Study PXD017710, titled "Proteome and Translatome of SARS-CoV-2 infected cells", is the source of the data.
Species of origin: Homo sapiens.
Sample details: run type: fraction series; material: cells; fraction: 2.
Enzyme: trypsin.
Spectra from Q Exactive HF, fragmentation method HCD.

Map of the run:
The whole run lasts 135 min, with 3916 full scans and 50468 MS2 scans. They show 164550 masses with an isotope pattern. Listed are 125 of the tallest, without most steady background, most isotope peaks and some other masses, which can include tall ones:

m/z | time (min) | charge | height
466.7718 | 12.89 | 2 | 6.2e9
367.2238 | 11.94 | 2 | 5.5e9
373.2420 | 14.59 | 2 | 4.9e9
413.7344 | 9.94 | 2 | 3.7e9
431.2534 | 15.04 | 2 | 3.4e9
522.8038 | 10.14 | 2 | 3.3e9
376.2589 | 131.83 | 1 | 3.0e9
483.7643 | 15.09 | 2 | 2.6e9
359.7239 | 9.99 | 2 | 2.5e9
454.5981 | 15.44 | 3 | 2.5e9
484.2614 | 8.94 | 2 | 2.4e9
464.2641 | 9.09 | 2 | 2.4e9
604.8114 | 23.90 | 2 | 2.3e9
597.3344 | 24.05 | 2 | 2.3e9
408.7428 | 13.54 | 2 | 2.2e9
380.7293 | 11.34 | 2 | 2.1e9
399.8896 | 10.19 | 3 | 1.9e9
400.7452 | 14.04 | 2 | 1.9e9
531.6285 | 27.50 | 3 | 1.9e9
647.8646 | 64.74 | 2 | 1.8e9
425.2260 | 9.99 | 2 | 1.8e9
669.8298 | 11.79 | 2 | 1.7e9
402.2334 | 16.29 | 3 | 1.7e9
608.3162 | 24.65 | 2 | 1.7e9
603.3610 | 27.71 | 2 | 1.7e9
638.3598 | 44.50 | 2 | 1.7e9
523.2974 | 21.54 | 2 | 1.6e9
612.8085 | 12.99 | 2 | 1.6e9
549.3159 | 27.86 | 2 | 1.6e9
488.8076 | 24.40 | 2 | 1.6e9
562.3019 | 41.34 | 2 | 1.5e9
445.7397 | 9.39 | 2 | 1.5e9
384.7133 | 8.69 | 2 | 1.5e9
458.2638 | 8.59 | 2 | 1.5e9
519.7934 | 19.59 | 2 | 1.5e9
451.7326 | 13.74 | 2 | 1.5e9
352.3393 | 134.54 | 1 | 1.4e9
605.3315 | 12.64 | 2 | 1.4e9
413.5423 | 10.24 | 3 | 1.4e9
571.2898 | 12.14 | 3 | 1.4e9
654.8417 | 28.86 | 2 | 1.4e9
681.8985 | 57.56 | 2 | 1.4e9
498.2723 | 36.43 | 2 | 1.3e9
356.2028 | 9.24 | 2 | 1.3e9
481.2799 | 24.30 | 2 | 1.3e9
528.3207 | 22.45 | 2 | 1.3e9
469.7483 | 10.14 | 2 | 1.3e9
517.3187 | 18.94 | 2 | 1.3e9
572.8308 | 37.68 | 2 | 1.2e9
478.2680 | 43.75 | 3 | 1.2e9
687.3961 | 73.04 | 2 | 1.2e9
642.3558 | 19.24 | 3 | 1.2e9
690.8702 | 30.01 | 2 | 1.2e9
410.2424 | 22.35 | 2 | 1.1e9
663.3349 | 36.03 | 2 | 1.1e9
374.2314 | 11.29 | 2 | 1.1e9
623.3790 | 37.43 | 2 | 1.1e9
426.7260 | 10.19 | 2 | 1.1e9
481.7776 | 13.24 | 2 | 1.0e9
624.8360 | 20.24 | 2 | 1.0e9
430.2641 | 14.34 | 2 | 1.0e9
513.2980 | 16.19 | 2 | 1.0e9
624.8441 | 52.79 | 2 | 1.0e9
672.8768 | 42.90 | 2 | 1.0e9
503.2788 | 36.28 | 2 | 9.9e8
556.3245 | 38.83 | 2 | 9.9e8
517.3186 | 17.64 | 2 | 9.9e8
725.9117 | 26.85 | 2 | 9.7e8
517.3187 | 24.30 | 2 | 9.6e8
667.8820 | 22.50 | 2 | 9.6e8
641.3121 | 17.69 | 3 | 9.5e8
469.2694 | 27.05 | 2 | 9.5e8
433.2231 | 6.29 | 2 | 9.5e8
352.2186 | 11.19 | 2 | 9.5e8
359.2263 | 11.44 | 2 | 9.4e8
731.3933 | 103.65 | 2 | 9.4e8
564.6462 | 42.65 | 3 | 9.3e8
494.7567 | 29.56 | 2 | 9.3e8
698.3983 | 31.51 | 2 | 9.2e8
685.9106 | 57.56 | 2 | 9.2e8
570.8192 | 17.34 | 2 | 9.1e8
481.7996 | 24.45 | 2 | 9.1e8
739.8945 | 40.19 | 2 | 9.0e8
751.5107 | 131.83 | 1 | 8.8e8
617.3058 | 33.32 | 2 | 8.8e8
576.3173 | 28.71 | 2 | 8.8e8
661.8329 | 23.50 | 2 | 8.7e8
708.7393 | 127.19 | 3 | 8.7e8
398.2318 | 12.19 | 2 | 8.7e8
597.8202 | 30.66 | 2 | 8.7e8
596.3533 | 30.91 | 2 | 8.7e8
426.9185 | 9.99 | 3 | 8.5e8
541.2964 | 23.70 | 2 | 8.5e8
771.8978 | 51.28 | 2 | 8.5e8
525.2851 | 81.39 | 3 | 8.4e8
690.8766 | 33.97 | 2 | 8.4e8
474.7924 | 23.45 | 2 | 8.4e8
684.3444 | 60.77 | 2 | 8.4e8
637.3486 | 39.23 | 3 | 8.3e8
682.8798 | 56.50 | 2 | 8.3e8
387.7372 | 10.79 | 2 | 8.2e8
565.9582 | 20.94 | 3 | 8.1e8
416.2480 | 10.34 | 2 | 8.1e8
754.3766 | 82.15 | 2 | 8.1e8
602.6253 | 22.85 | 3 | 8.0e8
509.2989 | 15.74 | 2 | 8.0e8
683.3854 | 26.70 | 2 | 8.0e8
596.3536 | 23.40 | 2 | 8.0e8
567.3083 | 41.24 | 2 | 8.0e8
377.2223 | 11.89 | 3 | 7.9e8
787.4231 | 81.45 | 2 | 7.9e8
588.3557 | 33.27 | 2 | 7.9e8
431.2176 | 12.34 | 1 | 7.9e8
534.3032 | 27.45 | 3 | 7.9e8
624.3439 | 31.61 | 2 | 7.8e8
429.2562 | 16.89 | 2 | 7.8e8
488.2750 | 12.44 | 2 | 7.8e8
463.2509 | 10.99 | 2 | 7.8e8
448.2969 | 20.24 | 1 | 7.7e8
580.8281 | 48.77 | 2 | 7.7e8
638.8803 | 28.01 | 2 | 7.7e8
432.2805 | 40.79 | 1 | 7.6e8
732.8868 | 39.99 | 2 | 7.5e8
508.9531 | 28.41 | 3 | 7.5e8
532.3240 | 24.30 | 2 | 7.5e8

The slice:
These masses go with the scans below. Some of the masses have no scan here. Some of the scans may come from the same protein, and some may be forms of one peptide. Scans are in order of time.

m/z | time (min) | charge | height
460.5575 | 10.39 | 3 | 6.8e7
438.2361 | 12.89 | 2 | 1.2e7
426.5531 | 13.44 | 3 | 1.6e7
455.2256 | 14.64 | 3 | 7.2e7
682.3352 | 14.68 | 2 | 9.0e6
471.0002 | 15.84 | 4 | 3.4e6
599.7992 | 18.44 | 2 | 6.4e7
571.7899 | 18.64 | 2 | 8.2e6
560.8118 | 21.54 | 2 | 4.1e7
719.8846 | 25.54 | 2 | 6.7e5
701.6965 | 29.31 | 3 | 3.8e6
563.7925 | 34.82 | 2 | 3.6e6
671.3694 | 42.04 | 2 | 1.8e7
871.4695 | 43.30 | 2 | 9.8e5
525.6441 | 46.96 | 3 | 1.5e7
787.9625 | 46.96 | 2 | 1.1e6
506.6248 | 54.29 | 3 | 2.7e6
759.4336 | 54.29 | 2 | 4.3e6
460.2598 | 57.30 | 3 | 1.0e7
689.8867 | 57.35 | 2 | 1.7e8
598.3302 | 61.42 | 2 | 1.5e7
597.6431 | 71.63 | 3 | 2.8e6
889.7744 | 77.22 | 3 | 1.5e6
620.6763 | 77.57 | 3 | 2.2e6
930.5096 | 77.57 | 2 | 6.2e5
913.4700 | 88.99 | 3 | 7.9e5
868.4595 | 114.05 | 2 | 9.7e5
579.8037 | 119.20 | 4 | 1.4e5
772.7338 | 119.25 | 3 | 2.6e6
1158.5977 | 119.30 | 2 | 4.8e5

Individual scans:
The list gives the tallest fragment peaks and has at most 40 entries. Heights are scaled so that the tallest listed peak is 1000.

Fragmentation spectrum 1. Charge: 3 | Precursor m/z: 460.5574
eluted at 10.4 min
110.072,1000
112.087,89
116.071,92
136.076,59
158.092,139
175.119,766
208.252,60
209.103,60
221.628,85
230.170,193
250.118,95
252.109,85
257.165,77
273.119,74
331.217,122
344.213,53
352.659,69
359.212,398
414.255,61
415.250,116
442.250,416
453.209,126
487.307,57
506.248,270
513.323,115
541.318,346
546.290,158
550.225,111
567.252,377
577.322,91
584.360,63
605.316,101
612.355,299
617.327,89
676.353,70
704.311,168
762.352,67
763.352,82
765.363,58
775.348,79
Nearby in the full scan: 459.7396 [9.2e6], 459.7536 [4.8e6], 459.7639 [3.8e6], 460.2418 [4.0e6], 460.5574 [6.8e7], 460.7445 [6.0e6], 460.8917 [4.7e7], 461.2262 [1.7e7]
Leading candidate: [TMT6plex]-EM[Oxidation]VAHNYDR (prob. 99%)
Peak labels:
110.072,1000 Imm-H
112.087,89 Imm-R-NH3
116.071,92 unknown
136.076,59 Imm-Y
158.092,139 y1-NH3
175.119,766 y1
208.252,60 unknown
209.103,60 int(AH)
221.628,85 unknown
230.170,193 intact tag
250.118,95 unknown
252.109,85 int(HN)
257.165,77 unknown
273.119,74 y2-NH3
331.217,122 a1
344.213,53 unknown
352.659,69 y5++
359.212,398 b1
414.255,61 unknown
415.250,116 unknown
442.250,416 b2-CH4SO
453.209,126 y3
487.307,57 unknown
506.248,270 b2
513.323,115 unknown
541.318,346 b3-CH4SO
546.290,158 unknown
550.225,111 y4-NH3
567.252,377 y4
577.322,91 a3
584.360,63 unknown
605.316,101 b3
612.355,299 b4-CH4SO
617.327,89 unknown
676.353,70 b4
704.311,168 y5
762.352,67 unknown
763.352,82 unknown
765.363,58 unknown
775.348,79 y6

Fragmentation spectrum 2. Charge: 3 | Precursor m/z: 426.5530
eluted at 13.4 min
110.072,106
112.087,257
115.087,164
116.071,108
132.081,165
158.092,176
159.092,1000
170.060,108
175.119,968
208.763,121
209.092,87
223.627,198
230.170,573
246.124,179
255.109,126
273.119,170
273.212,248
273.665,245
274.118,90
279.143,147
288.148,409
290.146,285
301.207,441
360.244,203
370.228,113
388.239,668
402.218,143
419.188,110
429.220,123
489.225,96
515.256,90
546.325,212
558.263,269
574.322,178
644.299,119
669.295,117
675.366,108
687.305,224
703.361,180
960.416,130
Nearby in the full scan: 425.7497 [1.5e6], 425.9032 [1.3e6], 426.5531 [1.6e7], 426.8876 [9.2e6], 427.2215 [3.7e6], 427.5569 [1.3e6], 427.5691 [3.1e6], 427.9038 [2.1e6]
Leading candidate: [TMT6plex]-ASWEERDR (prob. 99%)
Peak labels:
110.072,106 unknown
112.087,257 Imm-R-NH3
115.087,164 unknown
116.071,108 unknown
132.081,165 unknown
158.092,176 y1-NH3
159.092,1000 Imm-W
170.060,108 unknown
175.119,968 y1
208.763,121 unknown
209.092,87 unknown
223.627,198 y3++
230.170,573 intact tag
246.124,179 int(SW-CO)
255.109,126 unknown
273.119,170 y2-NH3
273.212,248 a1
273.665,245 unknown
274.118,90 int(SW)
279.143,147 y4-H2O++
288.148,409 y4++
290.146,285 y2
301.207,441 b1
360.244,203 a2
370.228,113 b2-H2O
388.239,668 b2
402.218,143 unknown
419.188,110 unknown
429.220,123 y3-NH3
489.225,96 y7++
515.256,90 unknown
546.325,212 a3
558.263,269 y4-NH3
574.322,178 b3
644.299,119 unknown
669.295,117 unknown
675.366,108 a4
687.305,224 y5-NH3
703.361,180 b4
960.416,130 y7-NH3

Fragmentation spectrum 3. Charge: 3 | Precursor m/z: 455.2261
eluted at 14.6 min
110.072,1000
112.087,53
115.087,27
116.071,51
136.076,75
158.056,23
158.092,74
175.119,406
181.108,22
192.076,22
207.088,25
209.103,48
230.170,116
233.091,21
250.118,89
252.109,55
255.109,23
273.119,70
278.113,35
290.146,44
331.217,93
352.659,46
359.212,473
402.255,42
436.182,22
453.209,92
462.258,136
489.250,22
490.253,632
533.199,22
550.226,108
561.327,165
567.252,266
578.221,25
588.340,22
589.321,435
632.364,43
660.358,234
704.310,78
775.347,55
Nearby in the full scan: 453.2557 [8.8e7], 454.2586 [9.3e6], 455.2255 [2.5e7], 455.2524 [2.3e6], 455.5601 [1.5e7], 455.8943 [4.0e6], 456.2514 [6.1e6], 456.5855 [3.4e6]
Against scan 1, this peptide measures about 15.99 Da lighter. The peaks in common include that scan's b1, y1, y3, y4, y5, y5++ and y6. Shifted by that mass: that scan's b2 to 490.253, b3 to 589.321, b4 to 660.358.
Leading candidate: [TMT6plex]-EMVAHNYDR (prob. 99%)
Peak labels:
110.072,1000 Imm-H
112.087,53 Imm-R-NH3
115.087,27 unknown
116.071,51 unknown
136.076,75 Imm-Y
158.056,23 unknown
158.092,74 y1-NH3
175.119,406 y1
181.108,22 int(AH-CO)
192.076,22 unknown
207.088,25 unknown
209.103,48 int(AH)
230.170,116 intact tag
233.091,21 unknown
250.118,89 int(NY-CO)
252.109,55 int(HN)
255.109,23 unknown
273.119,70 y2-NH3
278.113,35 int(NY)
290.146,44 y2
331.217,93 a1
352.659,46 y5++
359.212,473 b1
402.255,42 unknown
436.182,22 y3-NH3
453.209,92 y3
462.258,136 a2
489.250,22 unknown
490.253,632 b2
533.199,22 unknown
550.226,108 y4-NH3
561.327,165 a3
567.252,266 y4
578.221,25 unknown
588.340,22 unknown
589.321,435 b3
632.364,43 a4
660.358,234 b4
704.310,78 y5
775.347,55 y6

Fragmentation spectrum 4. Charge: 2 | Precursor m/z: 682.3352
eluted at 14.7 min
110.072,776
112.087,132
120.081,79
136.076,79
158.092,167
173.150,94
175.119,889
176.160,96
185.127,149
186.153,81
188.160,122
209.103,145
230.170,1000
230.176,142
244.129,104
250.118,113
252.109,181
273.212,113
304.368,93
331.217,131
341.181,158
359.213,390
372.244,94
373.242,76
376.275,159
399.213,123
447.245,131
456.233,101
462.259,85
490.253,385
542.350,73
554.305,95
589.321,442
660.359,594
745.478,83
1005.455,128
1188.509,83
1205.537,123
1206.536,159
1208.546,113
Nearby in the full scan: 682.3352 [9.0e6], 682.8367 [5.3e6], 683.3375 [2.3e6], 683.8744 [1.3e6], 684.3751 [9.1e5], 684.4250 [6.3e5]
The same neutral mass as scan 3, in a different charge state and at about the same time. Recurring here: scan 3's b1, b2, b3, b4 and y1.
Leading candidate: [TMT6plex]-EMVAHNYDR (prob. 99%)
Peak labels:
110.072,776 Imm-H
112.087,132 Imm-R-NH3
120.081,79 unknown
136.076,79 Imm-Y
158.092,167 y1-NH3
173.150,94 unknown
175.119,889 y1
176.160,96 unknown
185.127,149 unknown
186.153,81 unknown
188.160,122 unknown
209.103,145 int(AH)
230.170,1000 intact tag
230.176,142 unknown
244.129,104 unknown
250.118,113 unknown
252.109,181 int(HN)
273.212,113 unknown
304.368,93 unknown
331.217,131 a1
341.181,158 unknown
359.213,390 b1
372.244,94 unknown
373.242,76 unknown
376.275,159 unknown
399.213,123 b5++
447.245,131 unknown
456.233,101 b6++
462.259,85 a2
490.253,385 b2
542.350,73 unknown
554.305,95 unknown
589.321,442 b3
660.359,594 b4
745.478,83 unknown
1005.455,128 y8
1188.509,83 unknown
1205.537,123 unknown
1206.536,159 unknown
1208.546,113 unknown

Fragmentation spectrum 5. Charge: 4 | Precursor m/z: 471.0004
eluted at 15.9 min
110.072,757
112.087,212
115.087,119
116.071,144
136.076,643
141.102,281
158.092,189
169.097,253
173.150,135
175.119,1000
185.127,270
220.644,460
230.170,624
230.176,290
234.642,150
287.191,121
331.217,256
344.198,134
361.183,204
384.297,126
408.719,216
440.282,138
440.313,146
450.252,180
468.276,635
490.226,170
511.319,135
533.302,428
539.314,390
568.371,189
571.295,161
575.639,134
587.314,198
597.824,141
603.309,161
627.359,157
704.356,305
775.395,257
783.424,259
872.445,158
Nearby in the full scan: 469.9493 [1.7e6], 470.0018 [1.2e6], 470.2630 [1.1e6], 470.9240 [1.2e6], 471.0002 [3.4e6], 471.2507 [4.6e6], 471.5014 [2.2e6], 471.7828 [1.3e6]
Leading candidate: [TMT6plex]-RFSEGTSADREIQR (prob. 60%)
Peak labels:
110.072,757 unknown
112.087,212 Imm-R-NH3
115.087,119 unknown
116.071,144 unknown
136.076,643 unknown
141.102,281 unknown
158.092,189 y1-NH3
169.097,253 unknown
173.150,135 unknown
175.119,1000 y1
185.127,270 unknown
220.644,460 unknown
230.170,624 intact tag
230.176,290 unknown
234.642,150 unknown
287.191,121 unknown
331.217,256 unknown
344.198,134 unknown
361.183,204 unknown
384.297,126 unknown
408.719,216 y6++
440.282,138 unknown
440.313,146 unknown
450.252,180 unknown
468.276,635 unknown
490.226,170 unknown
511.319,135 unknown
533.302,428 unknown
539.314,390 unknown
568.371,189 unknown
571.295,161 unknown
575.639,134 unknown
587.314,198 unknown
597.824,141 unknown
603.309,161 unknown
627.359,157 unknown
704.356,305 unknown
775.395,257 unknown
783.424,259 unknown
872.445,158 unknown

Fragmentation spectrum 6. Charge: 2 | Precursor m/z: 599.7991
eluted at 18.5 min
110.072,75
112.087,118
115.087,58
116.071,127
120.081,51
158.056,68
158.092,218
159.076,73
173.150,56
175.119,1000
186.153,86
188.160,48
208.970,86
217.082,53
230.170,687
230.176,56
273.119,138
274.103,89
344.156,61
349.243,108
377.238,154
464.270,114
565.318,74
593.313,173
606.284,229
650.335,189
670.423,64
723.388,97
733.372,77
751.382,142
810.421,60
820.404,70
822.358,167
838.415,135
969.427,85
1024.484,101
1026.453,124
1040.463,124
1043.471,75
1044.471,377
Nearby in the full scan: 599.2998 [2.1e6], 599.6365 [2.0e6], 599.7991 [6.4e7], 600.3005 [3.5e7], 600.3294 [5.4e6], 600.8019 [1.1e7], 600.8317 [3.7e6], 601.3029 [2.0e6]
Leading candidate: [TMT6plex]-FSEGTSADR (prob. 99%)
Peak labels:
110.072,75 unknown
112.087,118 Imm-R-NH3
115.087,58 unknown
116.071,127 unknown
120.081,51 Imm-F
158.056,68 unknown
158.092,218 y1-NH3
159.076,73 int(GT)
173.150,56 unknown
175.119,1000 y1
186.153,86 unknown
188.160,48 unknown
208.970,86 unknown
217.082,53 int(SE)
230.170,687 intact tag
230.176,56 unknown
273.119,138 y2-NH3
274.103,89 int(SEG)
344.156,61 y3-NH3
349.243,108 a1
377.238,154 b1
464.270,114 b2
565.318,74 a3
593.313,173 b3
606.284,229 y6
650.335,189 b4
670.423,64 unknown
723.388,97 a5
733.372,77 b5-H2O
751.382,142 b5
810.421,60 a6
820.404,70 b6-H2O
822.358,167 y8
838.415,135 b6
969.427,85 unknown
1024.484,101 b8
1026.453,124 unknown
1040.463,124 unknown
1043.471,75 unknown
1044.471,377 unknown

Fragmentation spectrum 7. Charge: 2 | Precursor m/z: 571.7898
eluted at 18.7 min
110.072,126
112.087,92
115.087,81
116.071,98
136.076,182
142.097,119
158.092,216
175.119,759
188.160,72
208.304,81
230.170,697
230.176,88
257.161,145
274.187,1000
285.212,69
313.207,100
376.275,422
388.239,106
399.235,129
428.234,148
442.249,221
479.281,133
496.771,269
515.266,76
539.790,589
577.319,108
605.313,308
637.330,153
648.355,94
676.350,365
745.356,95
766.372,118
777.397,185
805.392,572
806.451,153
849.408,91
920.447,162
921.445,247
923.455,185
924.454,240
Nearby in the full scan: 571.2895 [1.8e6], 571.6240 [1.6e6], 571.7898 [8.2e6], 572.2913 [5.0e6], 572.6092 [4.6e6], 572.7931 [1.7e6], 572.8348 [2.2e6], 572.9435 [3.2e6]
Leading candidate: [TMT6plex]-M[Oxidation]EYAEVR (prob. 99%)
Peak labels:
110.072,126 unknown
112.087,92 Imm-R-NH3
115.087,81 unknown
116.071,98 unknown
136.076,182 Imm-Y
142.097,119 unknown
158.092,216 y1-NH3
175.119,759 y1
188.160,72 unknown
208.304,81 unknown
230.170,697 intact tag
230.176,88 unknown
257.161,145 y2-NH3
274.187,1000 y2
285.212,69 unknown
313.207,100 unknown
376.275,422 unknown
388.239,106 unknown
399.235,129 unknown
428.234,148 unknown
442.249,221 b2-CH4SO
479.281,133 unknown
496.771,269 unknown
515.266,76 unknown
539.790,589 prec-CH4SO++
577.319,108 unknown
605.313,308 b3-CH4SO
637.330,153 y5
648.355,94 unknown
676.350,365 b4-CH4SO
745.356,95 unknown
766.372,118 y6
777.397,185 unknown
805.392,572 b5-CH4SO
806.451,153 unknown
849.408,91 unknown
920.447,162 unknown
921.445,247 unknown
923.455,185 unknown
924.454,240 unknown

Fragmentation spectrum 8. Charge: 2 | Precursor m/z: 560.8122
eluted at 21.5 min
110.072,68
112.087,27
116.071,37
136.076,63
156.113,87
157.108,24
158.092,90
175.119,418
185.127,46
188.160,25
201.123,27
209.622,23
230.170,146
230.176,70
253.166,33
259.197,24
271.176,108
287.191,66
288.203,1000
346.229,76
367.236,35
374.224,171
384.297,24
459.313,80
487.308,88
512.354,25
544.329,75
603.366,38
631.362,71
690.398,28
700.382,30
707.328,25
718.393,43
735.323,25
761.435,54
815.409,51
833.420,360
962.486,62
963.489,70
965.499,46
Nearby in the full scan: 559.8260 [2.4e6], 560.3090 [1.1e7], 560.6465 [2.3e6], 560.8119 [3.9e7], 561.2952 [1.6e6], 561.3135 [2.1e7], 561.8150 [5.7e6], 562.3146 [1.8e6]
Leading candidate: [TMT6plex]-GSIGSSDIR (prob. 99%)
Peak labels:
110.072,68 unknown
112.087,27 Imm-R-NH3
116.071,37 unknown
136.076,63 unknown
156.113,87 unknown
157.108,24 y1-H2O
158.092,90 y1-NH3
175.119,418 y1
185.127,46 unknown
188.160,25 unknown
201.123,27 int(SI)
209.622,23 unknown
230.170,146 intact tag
230.176,70 unknown
253.166,33 unknown
259.197,24 a1
271.176,108 y2-NH3
287.191,66 b1
288.203,1000 y2
346.229,76 a2
367.236,35 unknown
374.224,171 b2
384.297,24 unknown
459.313,80 a3
487.308,88 b3
512.354,25 unknown
544.329,75 b4
603.366,38 a5
631.362,71 b5
690.398,28 a6
700.382,30 b6-H2O
707.328,25 unknown
718.393,43 b6
735.323,25 unknown
761.435,54 unknown
815.409,51 b7-H2O
833.420,360 b7
962.486,62 unknown
963.489,70 unknown
965.499,46 unknown

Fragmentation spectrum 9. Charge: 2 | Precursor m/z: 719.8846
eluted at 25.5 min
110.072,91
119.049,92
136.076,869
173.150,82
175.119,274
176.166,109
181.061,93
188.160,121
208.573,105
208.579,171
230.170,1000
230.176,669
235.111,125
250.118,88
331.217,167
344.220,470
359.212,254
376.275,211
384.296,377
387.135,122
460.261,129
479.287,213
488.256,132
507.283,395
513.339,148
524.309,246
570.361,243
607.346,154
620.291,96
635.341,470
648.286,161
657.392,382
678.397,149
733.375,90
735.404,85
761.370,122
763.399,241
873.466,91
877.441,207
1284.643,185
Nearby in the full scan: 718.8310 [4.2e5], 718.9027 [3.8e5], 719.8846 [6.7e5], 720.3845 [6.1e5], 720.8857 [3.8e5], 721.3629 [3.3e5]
Leading candidate: [TMT6plex]-EEC[Carbamidomethyl]LSSQK[TMT6plex] (prob. 99%)
Peak labels:
110.072,91 unknown
119.049,92 unknown
136.076,869 unknown
173.150,82 unknown
175.119,274 unknown
176.166,109 unknown
181.061,93 unknown
188.160,121 unknown
208.573,105 unknown
208.579,171 unknown
230.170,1000 intact tag
230.176,669 unknown
235.111,125 unknown
250.118,88 unknown
331.217,167 a1
344.220,470 unknown
359.212,254 b1
376.275,211 y1
384.296,377 unknown
387.135,122 unknown
460.261,129 a2
479.287,213 unknown
488.256,132 b2
507.283,395 unknown
513.339,148 unknown
524.309,246 unknown
570.361,243 unknown
607.346,154 unknown
620.291,96 a3
635.341,470 unknown
648.286,161 b3
657.392,382 unknown
678.397,149 y4
733.375,90 a4
735.404,85 unknown
761.370,122 b4
763.399,241 unknown
873.466,91 unknown
877.441,207 unknown
1284.643,185 unknown

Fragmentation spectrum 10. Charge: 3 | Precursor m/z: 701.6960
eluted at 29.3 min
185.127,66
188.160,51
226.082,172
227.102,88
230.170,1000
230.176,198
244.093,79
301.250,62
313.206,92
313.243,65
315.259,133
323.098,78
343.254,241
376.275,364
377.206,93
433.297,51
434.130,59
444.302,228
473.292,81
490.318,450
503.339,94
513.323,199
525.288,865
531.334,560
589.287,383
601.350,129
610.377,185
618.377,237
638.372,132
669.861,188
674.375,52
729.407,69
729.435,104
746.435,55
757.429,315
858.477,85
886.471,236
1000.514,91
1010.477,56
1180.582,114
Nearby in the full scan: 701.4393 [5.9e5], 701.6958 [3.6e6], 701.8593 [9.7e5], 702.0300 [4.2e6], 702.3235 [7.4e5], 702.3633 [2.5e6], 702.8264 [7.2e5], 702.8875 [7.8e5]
Leading candidate: [TMT6plex]-ITSPEENENNQQNK[TMT6plex] (prob. 99%)
Peak labels:
185.127,66 unknown
188.160,51 unknown
226.082,172 int(EN-H2O)
227.102,88 int(PE)
230.170,1000 intact tag
230.176,198 unknown
244.093,79 int(EN)
301.250,62 unknown
313.206,92 unknown
313.243,65 unknown
315.259,133 a1
323.098,78 unknown
343.254,241 b1
376.275,364 y1
377.206,93 unknown
433.297,51 unknown
434.130,59 unknown
444.302,228 b2
473.292,81 y2-NH3
490.318,450 y2
503.339,94 a3
513.323,199 b3-H2O
525.288,865 unknown
531.334,560 b3
589.287,383 unknown
601.350,129 y3-NH3
610.377,185 b4-H2O
618.377,237 y3
638.372,132 unknown
669.861,188 unknown
674.375,52 unknown
729.407,69 y4-NH3
729.435,104 a5
746.435,55 y4
757.429,315 b5
858.477,85 a6
886.471,236 b6
1000.514,91 b7
1010.477,56 unknown
1180.582,114 unknown

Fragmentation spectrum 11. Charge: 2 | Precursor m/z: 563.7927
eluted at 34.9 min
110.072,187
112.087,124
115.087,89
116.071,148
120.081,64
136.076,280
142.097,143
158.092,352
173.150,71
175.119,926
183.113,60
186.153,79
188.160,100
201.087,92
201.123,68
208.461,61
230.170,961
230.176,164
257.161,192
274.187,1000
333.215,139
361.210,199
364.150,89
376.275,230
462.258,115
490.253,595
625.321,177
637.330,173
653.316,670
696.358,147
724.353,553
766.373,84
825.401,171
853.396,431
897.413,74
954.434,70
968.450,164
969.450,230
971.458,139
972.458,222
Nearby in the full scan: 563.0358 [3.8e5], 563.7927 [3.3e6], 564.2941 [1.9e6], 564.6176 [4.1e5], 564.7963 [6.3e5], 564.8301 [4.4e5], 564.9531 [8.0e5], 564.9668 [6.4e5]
Compared with scan 7, this peptide measures about 15.99 Da lighter. Shared peaks include scan 7's y1, y2, y5 and y6.
Leading candidate: [TMT6plex]-MEYAEVR (prob. 99%)
Peak labels:
110.072,187 unknown
112.087,124 Imm-R-NH3
115.087,89 unknown
116.071,148 unknown
120.081,64 unknown
136.076,280 Imm-Y
142.097,143 unknown
158.092,352 y1-NH3
173.150,71 unknown
175.119,926 y1
183.113,60 unknown
186.153,79 unknown
188.160,100 unknown
201.087,92 int(AE)
201.123,68 unknown
208.461,61 unknown
230.170,961 intact tag
230.176,164 unknown
257.161,192 y2-NH3
274.187,1000 y2
333.215,139 a1
361.210,199 b1
364.150,89 int(EYA)
376.275,230 unknown
462.258,115 a2
490.253,595 b2
625.321,177 a3
637.330,173 y5
653.316,670 b3
696.358,147 a4
724.353,553 b4
766.373,84 y6
825.401,171 a5
853.396,431 b5
897.413,74 unknown
954.434,70 unknown
968.450,164 unknown
969.450,230 unknown
971.458,139 unknown
972.458,222 unknown

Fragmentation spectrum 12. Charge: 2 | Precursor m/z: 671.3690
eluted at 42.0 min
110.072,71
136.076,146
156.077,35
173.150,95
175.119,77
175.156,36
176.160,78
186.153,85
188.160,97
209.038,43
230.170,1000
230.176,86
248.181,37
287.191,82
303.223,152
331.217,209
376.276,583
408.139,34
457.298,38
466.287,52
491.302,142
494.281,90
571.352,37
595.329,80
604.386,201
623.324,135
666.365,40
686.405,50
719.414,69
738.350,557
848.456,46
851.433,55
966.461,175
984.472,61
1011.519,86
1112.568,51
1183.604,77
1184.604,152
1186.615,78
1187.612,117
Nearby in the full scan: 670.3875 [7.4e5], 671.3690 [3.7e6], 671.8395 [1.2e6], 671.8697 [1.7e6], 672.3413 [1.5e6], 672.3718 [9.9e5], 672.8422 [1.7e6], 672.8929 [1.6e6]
Leading candidate: [TMT6plex]-TYEDIDK[TMT6plex] (prob. 99%)
Peak labels:
110.072,71 unknown
136.076,146 Imm-Y
156.077,35 unknown
173.150,95 unknown
175.119,77 unknown
175.156,36 unknown
176.160,78 unknown
186.153,85 unknown
188.160,97 unknown
209.038,43 unknown
230.170,1000 intact tag
230.176,86 unknown
248.181,37 unknown
287.191,82 unknown
303.223,152 a1
331.217,209 b1
376.276,583 y1
408.139,34 int(YED)
457.298,38 unknown
466.287,52 a2
491.302,142 y2
494.281,90 b2
571.352,37 unknown
595.329,80 a3
604.386,201 y3
623.324,135 b3
666.365,40 unknown
686.405,50 unknown
719.414,69 y4
738.350,557 b4
848.456,46 y5
851.433,55 b5
966.461,175 b6
984.472,61 unknown
1011.519,86 y6
1112.568,51 unknown
1183.604,77 unknown
1184.604,152 unknown
1186.615,78 unknown
1187.612,117 unknown

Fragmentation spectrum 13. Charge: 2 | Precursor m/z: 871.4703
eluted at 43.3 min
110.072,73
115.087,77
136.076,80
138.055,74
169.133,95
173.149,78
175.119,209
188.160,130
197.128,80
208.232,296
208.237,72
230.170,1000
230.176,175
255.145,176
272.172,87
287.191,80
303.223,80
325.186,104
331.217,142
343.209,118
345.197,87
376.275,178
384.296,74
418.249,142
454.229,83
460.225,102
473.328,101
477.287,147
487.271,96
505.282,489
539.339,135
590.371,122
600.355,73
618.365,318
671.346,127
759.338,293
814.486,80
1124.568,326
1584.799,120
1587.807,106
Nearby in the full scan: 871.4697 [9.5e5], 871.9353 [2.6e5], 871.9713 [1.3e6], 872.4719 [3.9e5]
Leading candidate: [TMT6plex]-TSSIPVQEAQEAPR (prob. 99%)
Peak labels:
110.072,73 unknown
115.087,77 unknown
136.076,80 unknown
138.055,74 unknown
169.133,95 int(PV-CO)
173.149,78 unknown
175.119,209 y1
188.160,130 unknown
197.128,80 int(PV)
208.232,296 unknown
208.237,72 unknown
230.170,1000 intact tag
230.176,175 unknown
255.145,176 y2-NH3
272.172,87 y2
287.191,80 unknown
303.223,80 a1
325.186,104 int(PVQ)
331.217,142 b1
343.209,118 y3
345.197,87 unknown
376.275,178 unknown
384.296,74 unknown
418.249,142 b2
454.229,83 int(PVQE)
460.225,102 unknown
473.328,101 unknown
477.287,147 a3
487.271,96 b3-H2O
505.282,489 b3
539.339,135 unknown
590.371,122 a4
600.355,73 b4-H2O
618.365,318 b4
671.346,127 y6
759.338,293 unknown
814.486,80 b6
1124.568,326 y10
1584.799,120 unknown
1587.807,106 unknown

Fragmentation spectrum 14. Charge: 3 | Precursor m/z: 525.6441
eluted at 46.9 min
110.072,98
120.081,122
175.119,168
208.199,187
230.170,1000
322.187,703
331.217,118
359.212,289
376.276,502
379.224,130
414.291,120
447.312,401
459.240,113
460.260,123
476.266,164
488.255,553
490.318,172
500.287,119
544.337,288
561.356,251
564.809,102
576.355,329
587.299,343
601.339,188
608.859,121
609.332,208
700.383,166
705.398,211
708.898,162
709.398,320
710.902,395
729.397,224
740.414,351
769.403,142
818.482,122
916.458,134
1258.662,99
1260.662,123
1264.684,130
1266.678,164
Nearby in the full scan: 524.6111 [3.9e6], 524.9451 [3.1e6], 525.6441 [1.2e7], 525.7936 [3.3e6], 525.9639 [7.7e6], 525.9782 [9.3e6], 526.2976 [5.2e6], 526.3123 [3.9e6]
Leading candidate: [TMT6plex]-EELRLEEAK[TMT6plex] (prob. 99%)
Peak labels:
110.072,98 unknown
120.081,122 unknown
175.119,168 unknown
208.199,187 unknown
230.170,1000 intact tag
322.187,703 unknown
331.217,118 a1
359.212,289 b1
376.276,502 y1
379.224,130 b4++
414.291,120 unknown
447.312,401 y2
459.240,113 unknown
460.260,123 a2
476.266,164 unknown
488.255,553 b2
490.318,172 unknown
500.287,119 b6++
544.337,288 y7++
561.356,251 unknown
564.809,102 b7++
576.355,329 y3
587.299,343 unknown
601.339,188 b3
608.859,121 y8++
609.332,208 unknown
700.383,166 unknown
705.398,211 y4
708.898,162 unknown
709.398,320 unknown
710.902,395 unknown
729.397,224 unknown
740.414,351 b4-NH3
769.403,142 unknown
818.482,122 y5
916.458,134 unknown
1258.662,99 unknown
1260.662,123 unknown
1264.684,130 unknown
1266.678,164 unknown
Apparently also in the isolation window: [TMT6plex]-DNQLSEVANK[TMT6plex], charge 3, m/z 525.96; its peaks: b2 459.240 | y2 490.318 | y3 561.356 | b3 587.299 | b4 700.383 | b6 916.458

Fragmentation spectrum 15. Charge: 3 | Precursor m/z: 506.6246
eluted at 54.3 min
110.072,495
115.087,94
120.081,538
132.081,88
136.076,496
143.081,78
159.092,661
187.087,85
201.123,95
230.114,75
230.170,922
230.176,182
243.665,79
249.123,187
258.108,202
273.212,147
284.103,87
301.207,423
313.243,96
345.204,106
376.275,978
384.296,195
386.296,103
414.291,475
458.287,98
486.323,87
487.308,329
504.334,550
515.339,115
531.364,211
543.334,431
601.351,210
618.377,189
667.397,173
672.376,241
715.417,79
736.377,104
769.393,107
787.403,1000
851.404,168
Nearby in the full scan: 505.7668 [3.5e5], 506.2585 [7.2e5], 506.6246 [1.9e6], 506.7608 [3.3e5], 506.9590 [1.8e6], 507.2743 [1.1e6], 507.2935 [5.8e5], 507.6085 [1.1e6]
Leading candidate: [TMT6plex]-ALEEDLNQK[TMT6plex] (prob. 99%)
Peak labels:
110.072,495 unknown
115.087,94 unknown
120.081,538 unknown
132.081,88 unknown
136.076,496 unknown
143.081,78 unknown
159.092,661 unknown
187.087,85 unknown
201.123,95 unknown
230.114,75 unknown
230.170,922 intact tag
230.176,182 unknown
243.665,79 unknown
249.123,187 unknown
258.108,202 unknown
273.212,147 a1
284.103,87 unknown
301.207,423 b1
313.243,96 unknown
345.204,106 unknown
376.275,978 y1
384.296,195 unknown
386.296,103 a2
414.291,475 b2
458.287,98 unknown
486.323,87 y2-H2O
487.308,329 y2-NH3
504.334,550 y2
515.339,115 a3
531.364,211 unknown
543.334,431 b3
601.351,210 y3-NH3
618.377,189 y3
667.397,173 unknown
672.376,241 b4
715.417,79 unknown
736.377,104 unknown
769.393,107 b5-H2O
787.403,1000 b5
851.404,168 unknown

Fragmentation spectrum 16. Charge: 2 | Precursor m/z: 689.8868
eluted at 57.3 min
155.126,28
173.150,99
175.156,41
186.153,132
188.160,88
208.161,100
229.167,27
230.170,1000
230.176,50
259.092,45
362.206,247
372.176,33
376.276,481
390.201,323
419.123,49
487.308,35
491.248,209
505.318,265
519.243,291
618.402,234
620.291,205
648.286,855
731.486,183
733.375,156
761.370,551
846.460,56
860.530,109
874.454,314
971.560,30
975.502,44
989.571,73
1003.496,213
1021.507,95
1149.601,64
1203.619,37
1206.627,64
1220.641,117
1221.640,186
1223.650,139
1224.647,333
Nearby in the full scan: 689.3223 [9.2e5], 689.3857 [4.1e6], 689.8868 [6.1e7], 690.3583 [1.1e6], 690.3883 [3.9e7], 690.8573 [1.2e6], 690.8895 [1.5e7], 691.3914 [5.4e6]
Leading candidate: [TMT6plex]-C[Carbamidomethyl]EELLEK[TMT6plex] (prob. 50%); else [TMT6plex]-C[Carbamidomethyl]EELIEK[TMT6plex] (prob. 50%)
Peak labels for the first candidate:
155.126,28 unknown
173.150,99 unknown
175.156,41 unknown
186.153,132 unknown
188.160,88 unknown
208.161,100 unknown
229.167,27 unknown
230.170,1000 intact tag
230.176,50 unknown
259.092,45 int(EE)
362.206,247 a1
372.176,33 int(EEL)
376.276,481 y1
390.201,323 b1
419.123,49 unknown
487.308,35 y2-H2O
491.248,209 a2
505.318,265 y2
519.243,291 b2
618.402,234 y3
620.291,205 a3
648.286,855 b3
731.486,183 y4
733.375,156 a4
761.370,551 b4
846.460,56 a5
860.530,109 y5
874.454,314 b5
971.560,30 y6-H2O
975.502,44 a6
989.571,73 y6
1003.496,213 b6
1021.507,95 unknown
1149.601,64 unknown
1203.619,37 unknown
1206.627,64 unknown
1220.641,117 unknown
1221.640,186 unknown
1223.650,139 unknown
1224.647,333 unknown

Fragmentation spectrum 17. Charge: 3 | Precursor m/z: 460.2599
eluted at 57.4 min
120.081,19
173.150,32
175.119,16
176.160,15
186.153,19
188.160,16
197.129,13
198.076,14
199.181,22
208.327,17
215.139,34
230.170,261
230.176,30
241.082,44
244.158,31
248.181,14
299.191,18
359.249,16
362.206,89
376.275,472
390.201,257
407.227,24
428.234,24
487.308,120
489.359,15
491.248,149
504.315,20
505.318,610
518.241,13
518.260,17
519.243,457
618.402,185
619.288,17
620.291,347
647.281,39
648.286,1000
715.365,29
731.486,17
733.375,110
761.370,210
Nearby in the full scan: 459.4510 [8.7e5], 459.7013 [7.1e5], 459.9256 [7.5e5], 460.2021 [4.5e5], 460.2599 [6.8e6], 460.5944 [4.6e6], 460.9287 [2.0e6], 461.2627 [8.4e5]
Leading candidate: [TMT6plex]-C[Carbamidomethyl]EELLEK[TMT6plex] (prob. 50%); else [TMT6plex]-C[Carbamidomethyl]EELIEK[TMT6plex] (prob. 50%)
Peak labels for the first candidate:
120.081,19 unknown
173.150,32 unknown
175.119,16 unknown
176.160,15 unknown
186.153,19 unknown
188.160,16 unknown
197.129,13 unknown
198.076,14 unknown
199.181,22 unknown
208.327,17 unknown
215.139,34 unknown
230.170,261 intact tag
230.176,30 unknown
241.082,44 unknown
244.158,31 y2-H2O++
248.181,14 unknown
299.191,18 unknown
359.249,16 y1-NH3
362.206,89 a1
376.275,472 y1
390.201,257 b1
407.227,24 unknown
428.234,24 unknown
487.308,120 y2-H2O
489.359,15 unknown
491.248,149 a2
504.315,20 unknown
505.318,610 y2
518.241,13 unknown
518.260,17 unknown
519.243,457 b2
618.402,185 y3
619.288,17 unknown
620.291,347 a3
647.281,39 unknown
648.286,1000 b3
715.365,29 unknown
731.486,17 y4
733.375,110 a4
761.370,210 b4

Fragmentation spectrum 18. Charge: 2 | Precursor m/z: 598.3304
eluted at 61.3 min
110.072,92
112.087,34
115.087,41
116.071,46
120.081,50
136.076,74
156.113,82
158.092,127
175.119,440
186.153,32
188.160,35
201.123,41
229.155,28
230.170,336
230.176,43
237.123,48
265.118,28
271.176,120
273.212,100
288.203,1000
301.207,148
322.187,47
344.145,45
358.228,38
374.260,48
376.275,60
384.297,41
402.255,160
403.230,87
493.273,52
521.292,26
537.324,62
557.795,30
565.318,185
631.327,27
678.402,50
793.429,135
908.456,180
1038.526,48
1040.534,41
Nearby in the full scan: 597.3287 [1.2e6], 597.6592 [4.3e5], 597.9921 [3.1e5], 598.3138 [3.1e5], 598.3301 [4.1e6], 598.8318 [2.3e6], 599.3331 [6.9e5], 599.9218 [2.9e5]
Leading candidate: [TMT6plex]-ATYLDDLR (prob. 99%)
Peak labels:
110.072,92 unknown
112.087,34 Imm-R-NH3
115.087,41 unknown
116.071,46 unknown
120.081,50 unknown
136.076,74 Imm-Y
156.113,82 unknown
158.092,127 y1-NH3
175.119,440 y1
186.153,32 unknown
188.160,35 unknown
201.123,41 unknown
229.155,28 unknown
230.170,336 intact tag
230.176,43 unknown
237.123,48 int(TY-CO)
265.118,28 int(TY)
271.176,120 y2-NH3
273.212,100 a1
288.203,1000 y2
301.207,148 b1
322.187,47 unknown
344.145,45 int(LDD)
358.228,38 unknown
374.260,48 a2
376.275,60 unknown
384.297,41 unknown
402.255,160 b2
403.230,87 y3
493.273,52 unknown
521.292,26 unknown
537.324,62 a3
557.795,30 unknown
565.318,185 b3
631.327,27 unknown
678.402,50 b4
793.429,135 b5
908.456,180 b6
1038.526,48 unknown
1040.534,41 unknown

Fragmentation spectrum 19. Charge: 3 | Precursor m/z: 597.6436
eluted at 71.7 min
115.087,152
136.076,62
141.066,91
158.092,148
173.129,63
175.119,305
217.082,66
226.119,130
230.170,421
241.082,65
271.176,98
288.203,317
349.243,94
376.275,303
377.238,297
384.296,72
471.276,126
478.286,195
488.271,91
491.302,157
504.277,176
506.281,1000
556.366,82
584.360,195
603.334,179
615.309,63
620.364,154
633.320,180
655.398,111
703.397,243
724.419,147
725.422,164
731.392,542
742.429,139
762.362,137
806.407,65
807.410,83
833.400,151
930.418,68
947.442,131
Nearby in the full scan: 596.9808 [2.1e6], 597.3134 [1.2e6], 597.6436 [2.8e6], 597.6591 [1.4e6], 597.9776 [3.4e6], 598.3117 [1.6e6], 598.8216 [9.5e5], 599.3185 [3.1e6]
Leading candidate: [TMT6plex]-FEPQINAEESEIR (prob. 99%)
Peak labels:
115.087,152 unknown
136.076,62 unknown
141.066,91 unknown
158.092,148 y1-NH3
173.129,63 unknown
175.119,305 y1
217.082,66 int(ES)
226.119,130 int(PQ)
230.170,421 intact tag
241.082,65 unknown
271.176,98 y2-NH3
288.203,317 y2
349.243,94 a1
376.275,303 unknown
377.238,297 b1
384.296,72 unknown
471.276,126 unknown
478.286,195 a2
488.271,91 b2-H2O
491.302,157 unknown
504.277,176 y4
506.281,1000 b2
556.366,82 unknown
584.360,195 unknown
603.334,179 b3
615.309,63 y5-H2O
620.364,154 unknown
633.320,180 y5
655.398,111 unknown
703.397,243 a4
724.419,147 unknown
725.422,164 unknown
731.392,542 b4
742.429,139 unknown
762.362,137 y6
806.407,65 unknown
807.410,83 unknown
833.400,151 y7
930.418,68 y8-NH3
947.442,131 y8

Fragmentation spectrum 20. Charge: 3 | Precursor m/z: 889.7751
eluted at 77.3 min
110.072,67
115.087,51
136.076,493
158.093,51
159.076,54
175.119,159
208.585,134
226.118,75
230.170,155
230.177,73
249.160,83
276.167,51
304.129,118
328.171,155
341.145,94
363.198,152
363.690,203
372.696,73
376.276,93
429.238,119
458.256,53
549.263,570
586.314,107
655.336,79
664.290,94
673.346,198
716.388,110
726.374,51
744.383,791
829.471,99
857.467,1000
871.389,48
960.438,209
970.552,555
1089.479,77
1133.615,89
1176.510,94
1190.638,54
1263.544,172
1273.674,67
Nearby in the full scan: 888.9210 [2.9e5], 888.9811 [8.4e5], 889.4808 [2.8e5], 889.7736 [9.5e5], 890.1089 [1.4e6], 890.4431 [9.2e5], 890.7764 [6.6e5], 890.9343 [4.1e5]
Leading candidate: [TMT6plex]-NNQSALLYGTLSSEAPQDGESTR (prob. 99%)
Peak labels:
110.072,67 unknown
115.087,51 unknown
136.076,493 Imm-Y
158.093,51 y1-NH3
159.076,54 int(SA)
175.119,159 y1
208.585,134 unknown
226.118,75 int(PQ)
230.170,155 intact tag
230.177,73 unknown
249.160,83 unknown
276.167,51 y2
304.129,118 unknown
328.171,155 unknown
341.145,94 int(PQD)
363.198,152 y3
363.690,203 unknown
372.696,73 unknown
376.276,93 unknown
429.238,119 unknown
458.256,53 b2
549.263,570 y5
586.314,107 b3
655.336,79 b4-H2O
664.290,94 y6
673.346,198 b4
716.388,110 a5
726.374,51 b5-H2O
744.383,791 b5
829.471,99 a6
857.467,1000 b6
871.389,48 y8-H2O
960.438,209 y9
970.552,555 b7
1089.479,77 y10
1133.615,89 b8
1176.510,94 y11
1190.638,54 b9
1263.544,172 y12
1273.674,67 b10-H2O

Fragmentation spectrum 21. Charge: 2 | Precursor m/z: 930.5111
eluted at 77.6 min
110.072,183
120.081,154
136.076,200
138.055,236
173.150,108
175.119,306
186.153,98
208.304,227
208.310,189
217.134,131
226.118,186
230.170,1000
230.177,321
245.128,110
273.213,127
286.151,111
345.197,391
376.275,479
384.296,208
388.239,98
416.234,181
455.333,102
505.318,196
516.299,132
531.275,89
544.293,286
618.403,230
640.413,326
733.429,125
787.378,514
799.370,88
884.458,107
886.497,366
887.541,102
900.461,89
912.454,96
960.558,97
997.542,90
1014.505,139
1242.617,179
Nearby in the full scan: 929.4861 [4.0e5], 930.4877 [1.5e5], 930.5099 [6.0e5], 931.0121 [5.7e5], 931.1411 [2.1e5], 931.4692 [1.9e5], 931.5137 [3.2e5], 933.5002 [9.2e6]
Leading candidate: [TMT6plex]-DAQQDLNLDIEK[TMT6plex] (prob. 99%)
Peak labels:
110.072,183 unknown
120.081,154 unknown
136.076,200 unknown
138.055,236 unknown
173.150,108 unknown
175.119,306 unknown
186.153,98 unknown
208.304,227 unknown
208.310,189 unknown
217.134,131 unknown
226.118,186 unknown
230.170,1000 intact tag
230.177,321 unknown
245.128,110 unknown
273.213,127 unknown
286.151,111 unknown
345.197,391 b1
376.275,479 y1
384.296,208 unknown
388.239,98 a2
416.234,181 b2
455.333,102 unknown
505.318,196 y2
516.299,132 a3
531.275,89 unknown
544.293,286 b3
618.403,230 y3
640.413,326 unknown
733.429,125 y4
787.378,514 b5
799.370,88 unknown
884.458,107 unknown
886.497,366 unknown
887.541,102 unknown
900.461,89 b6
912.454,96 unknown
960.558,97 y6
997.542,90 unknown
1014.505,139 b7
1242.617,179 b9

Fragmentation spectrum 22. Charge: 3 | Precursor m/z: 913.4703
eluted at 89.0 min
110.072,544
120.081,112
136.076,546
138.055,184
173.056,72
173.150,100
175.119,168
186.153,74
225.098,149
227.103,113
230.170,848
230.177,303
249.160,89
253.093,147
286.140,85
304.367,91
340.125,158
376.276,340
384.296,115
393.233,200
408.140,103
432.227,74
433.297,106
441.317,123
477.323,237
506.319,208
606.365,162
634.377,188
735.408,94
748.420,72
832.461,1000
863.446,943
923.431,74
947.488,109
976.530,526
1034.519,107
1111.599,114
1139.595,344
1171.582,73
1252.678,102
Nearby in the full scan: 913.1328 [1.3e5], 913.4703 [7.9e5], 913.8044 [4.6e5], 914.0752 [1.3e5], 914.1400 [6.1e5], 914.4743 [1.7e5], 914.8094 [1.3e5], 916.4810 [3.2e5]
Leading candidate: [TMT6plex]-YLQNDLYITVDHSDPEETK[TMT6plex] (prob. 99%)
Peak labels:
110.072,544 Imm-H
120.081,112 unknown
136.076,546 Imm-Y
138.055,184 unknown
173.056,72 unknown
173.150,100 unknown
175.119,168 unknown
186.153,74 unknown
225.098,149 int(HS)
227.103,113 int(PE)
230.170,848 intact tag
230.177,303 unknown
249.160,89 unknown
253.093,147 int(DH)
286.140,85 unknown
304.367,91 unknown
340.125,158 int(DHS)
376.276,340 y1
384.296,115 unknown
393.233,200 b1
408.140,103 unknown
432.227,74 unknown
433.297,106 unknown
441.317,123 unknown
477.323,237 y2
506.319,208 b2
606.365,162 y3
634.377,188 b3
735.408,94 y4
748.420,72 b4
832.461,1000 y5
863.446,943 b5
923.431,74 unknown
947.488,109 y6
976.530,526 b6
1034.519,107 y7
1111.599,114 a7
1139.595,344 b7
1171.582,73 y8
1252.678,102 b8

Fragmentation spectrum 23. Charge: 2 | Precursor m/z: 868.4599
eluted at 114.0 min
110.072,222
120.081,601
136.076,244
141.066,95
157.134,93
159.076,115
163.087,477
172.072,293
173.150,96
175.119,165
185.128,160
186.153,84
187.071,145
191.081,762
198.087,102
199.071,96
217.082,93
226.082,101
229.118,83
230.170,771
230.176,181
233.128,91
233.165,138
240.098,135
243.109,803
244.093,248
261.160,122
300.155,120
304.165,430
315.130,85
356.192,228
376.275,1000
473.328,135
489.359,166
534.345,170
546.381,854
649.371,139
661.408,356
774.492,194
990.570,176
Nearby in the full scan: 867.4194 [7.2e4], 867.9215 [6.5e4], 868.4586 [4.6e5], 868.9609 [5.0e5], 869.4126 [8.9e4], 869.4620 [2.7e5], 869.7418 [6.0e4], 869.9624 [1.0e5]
Leading candidate: unknown

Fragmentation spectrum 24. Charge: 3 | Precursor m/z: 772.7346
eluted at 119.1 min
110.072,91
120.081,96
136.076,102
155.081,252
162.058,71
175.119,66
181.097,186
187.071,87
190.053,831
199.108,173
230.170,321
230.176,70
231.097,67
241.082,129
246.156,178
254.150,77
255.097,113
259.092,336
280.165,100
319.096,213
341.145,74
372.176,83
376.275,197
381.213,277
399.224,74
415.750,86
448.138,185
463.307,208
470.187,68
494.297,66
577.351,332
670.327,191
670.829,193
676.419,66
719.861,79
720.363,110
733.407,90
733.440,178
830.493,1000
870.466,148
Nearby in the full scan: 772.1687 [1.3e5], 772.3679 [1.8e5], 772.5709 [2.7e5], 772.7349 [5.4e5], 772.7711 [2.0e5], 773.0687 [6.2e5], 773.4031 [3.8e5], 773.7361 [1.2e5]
Leading candidate: [Acetyl]-M[Oxidation]EELDGEPTVTLIPGVNSK[TMT6plex] (prob. 99%)
Peak labels:
110.072,91 unknown
120.081,96 unknown
136.076,102 unknown
155.081,252 int(PG)
162.058,71 a1
175.119,66 unknown
181.097,186 int(PT-H2O)
187.071,87 int(GE)
190.053,831 b1
199.108,173 int(PT)
230.170,321 intact tag
230.176,70 unknown
231.097,67 int(EE-CO)
241.082,129 int(EE-H2O)
246.156,178 unknown
254.150,77 int(PGV)
255.097,113 b2-CH4SO
259.092,336 int(EE)
280.165,100 unknown
319.096,213 b2
341.145,74 unknown
372.176,83 int(EEL)
376.275,197 y1
381.213,277 unknown
399.224,74 int(PTVT)
415.750,86 y6++
448.138,185 b3
463.307,208 y2
470.187,68 unknown
494.297,66 unknown
577.351,332 y3
670.327,191 unknown
670.829,193 unknown
676.419,66 y4
719.861,79 unknown
720.363,110 unknown
733.407,90 unknown
733.440,178 y5
830.493,1000 y6
870.466,148 unknown

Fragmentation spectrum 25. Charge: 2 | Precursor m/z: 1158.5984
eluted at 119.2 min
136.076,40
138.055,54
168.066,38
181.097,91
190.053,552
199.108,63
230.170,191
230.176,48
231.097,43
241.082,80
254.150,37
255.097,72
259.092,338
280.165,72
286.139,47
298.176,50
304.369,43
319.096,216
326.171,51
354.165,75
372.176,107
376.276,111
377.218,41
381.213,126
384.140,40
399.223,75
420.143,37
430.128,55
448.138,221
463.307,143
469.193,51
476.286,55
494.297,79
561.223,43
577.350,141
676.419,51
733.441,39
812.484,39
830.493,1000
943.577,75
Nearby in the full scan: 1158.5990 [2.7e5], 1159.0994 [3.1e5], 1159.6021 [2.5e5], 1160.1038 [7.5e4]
The same neutral mass as scan 24, in a different charge state and at about the same time. The peaks in common include that scan's b2, b3, y1, y2, y3, y4, y5 and y6.
Leading candidate: [Acetyl]-M[Oxidation]EELDGEPTVTLIPGVNSK[TMT6plex] (prob. 99%)
Peak labels:
136.076,40 unknown
138.055,54 unknown
168.066,38 unknown
181.097,91 int(PT-H2O)
190.053,552 b1
199.108,63 int(PT)
230.170,191 intact tag
230.176,48 unknown
231.097,43 int(EE-CO)
241.082,80 int(EE-H2O)
254.150,37 int(PGV)
255.097,72 b2-CH4SO
259.092,338 int(EE)
280.165,72 int(PTV-H2O)
286.139,47 int(LDG)
298.176,50 int(PTV)
304.369,43 unknown
319.096,216 b2
326.171,51 unknown
354.165,75 int(EEL-H2O)
372.176,107 int(EEL)
376.276,111 y1
377.218,41 unknown
381.213,126 unknown
384.140,40 b3-CH4SO
399.223,75 int(PTVT)
420.143,37 a3
430.128,55 b3-H2O
448.138,221 b3
463.307,143 y2
469.193,51 unknown
476.286,55 unknown
494.297,79 unknown
561.223,43 b4
577.350,141 y3
676.419,51 y4
733.441,39 y5
812.484,39 y6-H2O
830.493,1000 y6
943.577,75 y7

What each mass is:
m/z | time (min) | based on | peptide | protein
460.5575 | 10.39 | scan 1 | [TMT6plex]-EM[Oxidation]VAHNYDR | MTTP
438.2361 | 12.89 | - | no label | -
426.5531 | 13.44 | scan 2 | [TMT6plex]-ASWEERDR | MRPS22
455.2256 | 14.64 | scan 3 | [TMT6plex]-EMVAHNYDR | MTTP
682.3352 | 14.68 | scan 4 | [TMT6plex]-EMVAHNYDR | MTTP
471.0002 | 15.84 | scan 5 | [TMT6plex]-RFSEGTSADREIQR (uncertain) | PSMC6, if the peptide is right
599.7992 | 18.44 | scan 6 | [TMT6plex]-FSEGTSADR | PSMC6
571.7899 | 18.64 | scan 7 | [TMT6plex]-M[Oxidation]EYAEVR | RABGGTA
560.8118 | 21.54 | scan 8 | [TMT6plex]-GSIGSSDIR | MTTP
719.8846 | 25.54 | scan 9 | [TMT6plex]-EEC[Carbamidomethyl]LSSQK[TMT6plex] | CENPF
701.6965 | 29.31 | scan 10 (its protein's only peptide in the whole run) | [TMT6plex]-ITSPEENENNQQNK[TMT6plex] | DCDC2 (rests on one peptide)
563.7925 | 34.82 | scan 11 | [TMT6plex]-MEYAEVR | RABGGTA
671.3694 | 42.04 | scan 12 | [TMT6plex]-TYEDIDK[TMT6plex] | MRPS22
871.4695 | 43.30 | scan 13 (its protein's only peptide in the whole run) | [TMT6plex]-TSSIPVQEAQEAPR | C6orf132 (rests on one peptide)
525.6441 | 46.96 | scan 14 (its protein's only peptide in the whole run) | [TMT6plex]-EELRLEEAK[TMT6plex] | GATAD2A (rests on one peptide)
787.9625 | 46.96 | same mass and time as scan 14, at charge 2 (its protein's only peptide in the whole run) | [TMT6plex]-EELRLEEAK[TMT6plex] | GATAD2A (rests on one peptide)
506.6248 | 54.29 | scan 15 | [TMT6plex]-ALEEDLNQK[TMT6plex] | STK10
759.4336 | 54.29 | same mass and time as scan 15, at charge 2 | [TMT6plex]-ALEEDLNQK[TMT6plex] | STK10
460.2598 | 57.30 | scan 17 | [TMT6plex]-C[Carbamidomethyl]EELLEK[TMT6plex] (I or L uncertain) | MKLN1 (or a close relative)
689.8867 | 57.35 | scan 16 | [TMT6plex]-C[Carbamidomethyl]EELLEK[TMT6plex] (I or L uncertain) | MKLN1 (or a close relative)
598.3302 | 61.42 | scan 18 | [TMT6plex]-ATYLDDLR | RABGGTA
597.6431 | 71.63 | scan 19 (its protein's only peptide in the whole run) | [TMT6plex]-FEPQINAEESEIR | GK3 (or a close relative) (rests on one peptide)
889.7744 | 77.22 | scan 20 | [TMT6plex]-NNQSALLYGTLSSEAPQDGESTR | NDUFAF1
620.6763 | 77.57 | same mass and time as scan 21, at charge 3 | [TMT6plex]-DAQQDLNLDIEK[TMT6plex] | CENPF
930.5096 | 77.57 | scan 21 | [TMT6plex]-DAQQDLNLDIEK[TMT6plex] | CENPF
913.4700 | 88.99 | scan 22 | [TMT6plex]-YLQNDLYITVDHSDPEETK[TMT6plex] | MKLN1
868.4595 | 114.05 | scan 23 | no label | -
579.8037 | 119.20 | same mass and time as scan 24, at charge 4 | [Acetyl]-M[Oxidation]EELDGEPTVTLIPGVNSK[TMT6plex] | NUP85
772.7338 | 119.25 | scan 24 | [Acetyl]-M[Oxidation]EELDGEPTVTLIPGVNSK[TMT6plex] | NUP85
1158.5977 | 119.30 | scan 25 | [Acetyl]-M[Oxidation]EELDGEPTVTLIPGVNSK[TMT6plex] | NUP85

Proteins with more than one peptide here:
- Scans 1, 3, 4 and 8: 2 peptides of Microsomal triglyceride transfer protein large subunit (MTTP, P55157). These scans cover residues 417-425 and 599-607 of its 894 residues.
- Scans 2 and 12: 2 peptides of Small ribosomal subunit protein mS22 (MRPS22, P82650). These scans cover residues 184-191 and 249-255 of its 360 residues.
- Scans 7, 11 and 18: 2 peptides of Geranylgeranyl transferase type-2 subunit alpha (RABGGTA, Q92696). These scans cover residues 419-426 and 438-444 of its 567 residues.
- Scans 9 and 21: 2 peptides of Centromere protein F (CENPF, P49454). These scans cover residues 1697-1708 and 2736-2743 of its 3114 residues.
- Scans 16, 17 and 22: 2 peptides of Muskelin (MKLN1, Q9UL63). These scans cover residues 225-231 and 658-676 of its 735 residues. 1 of the peptides could also come from a close relative.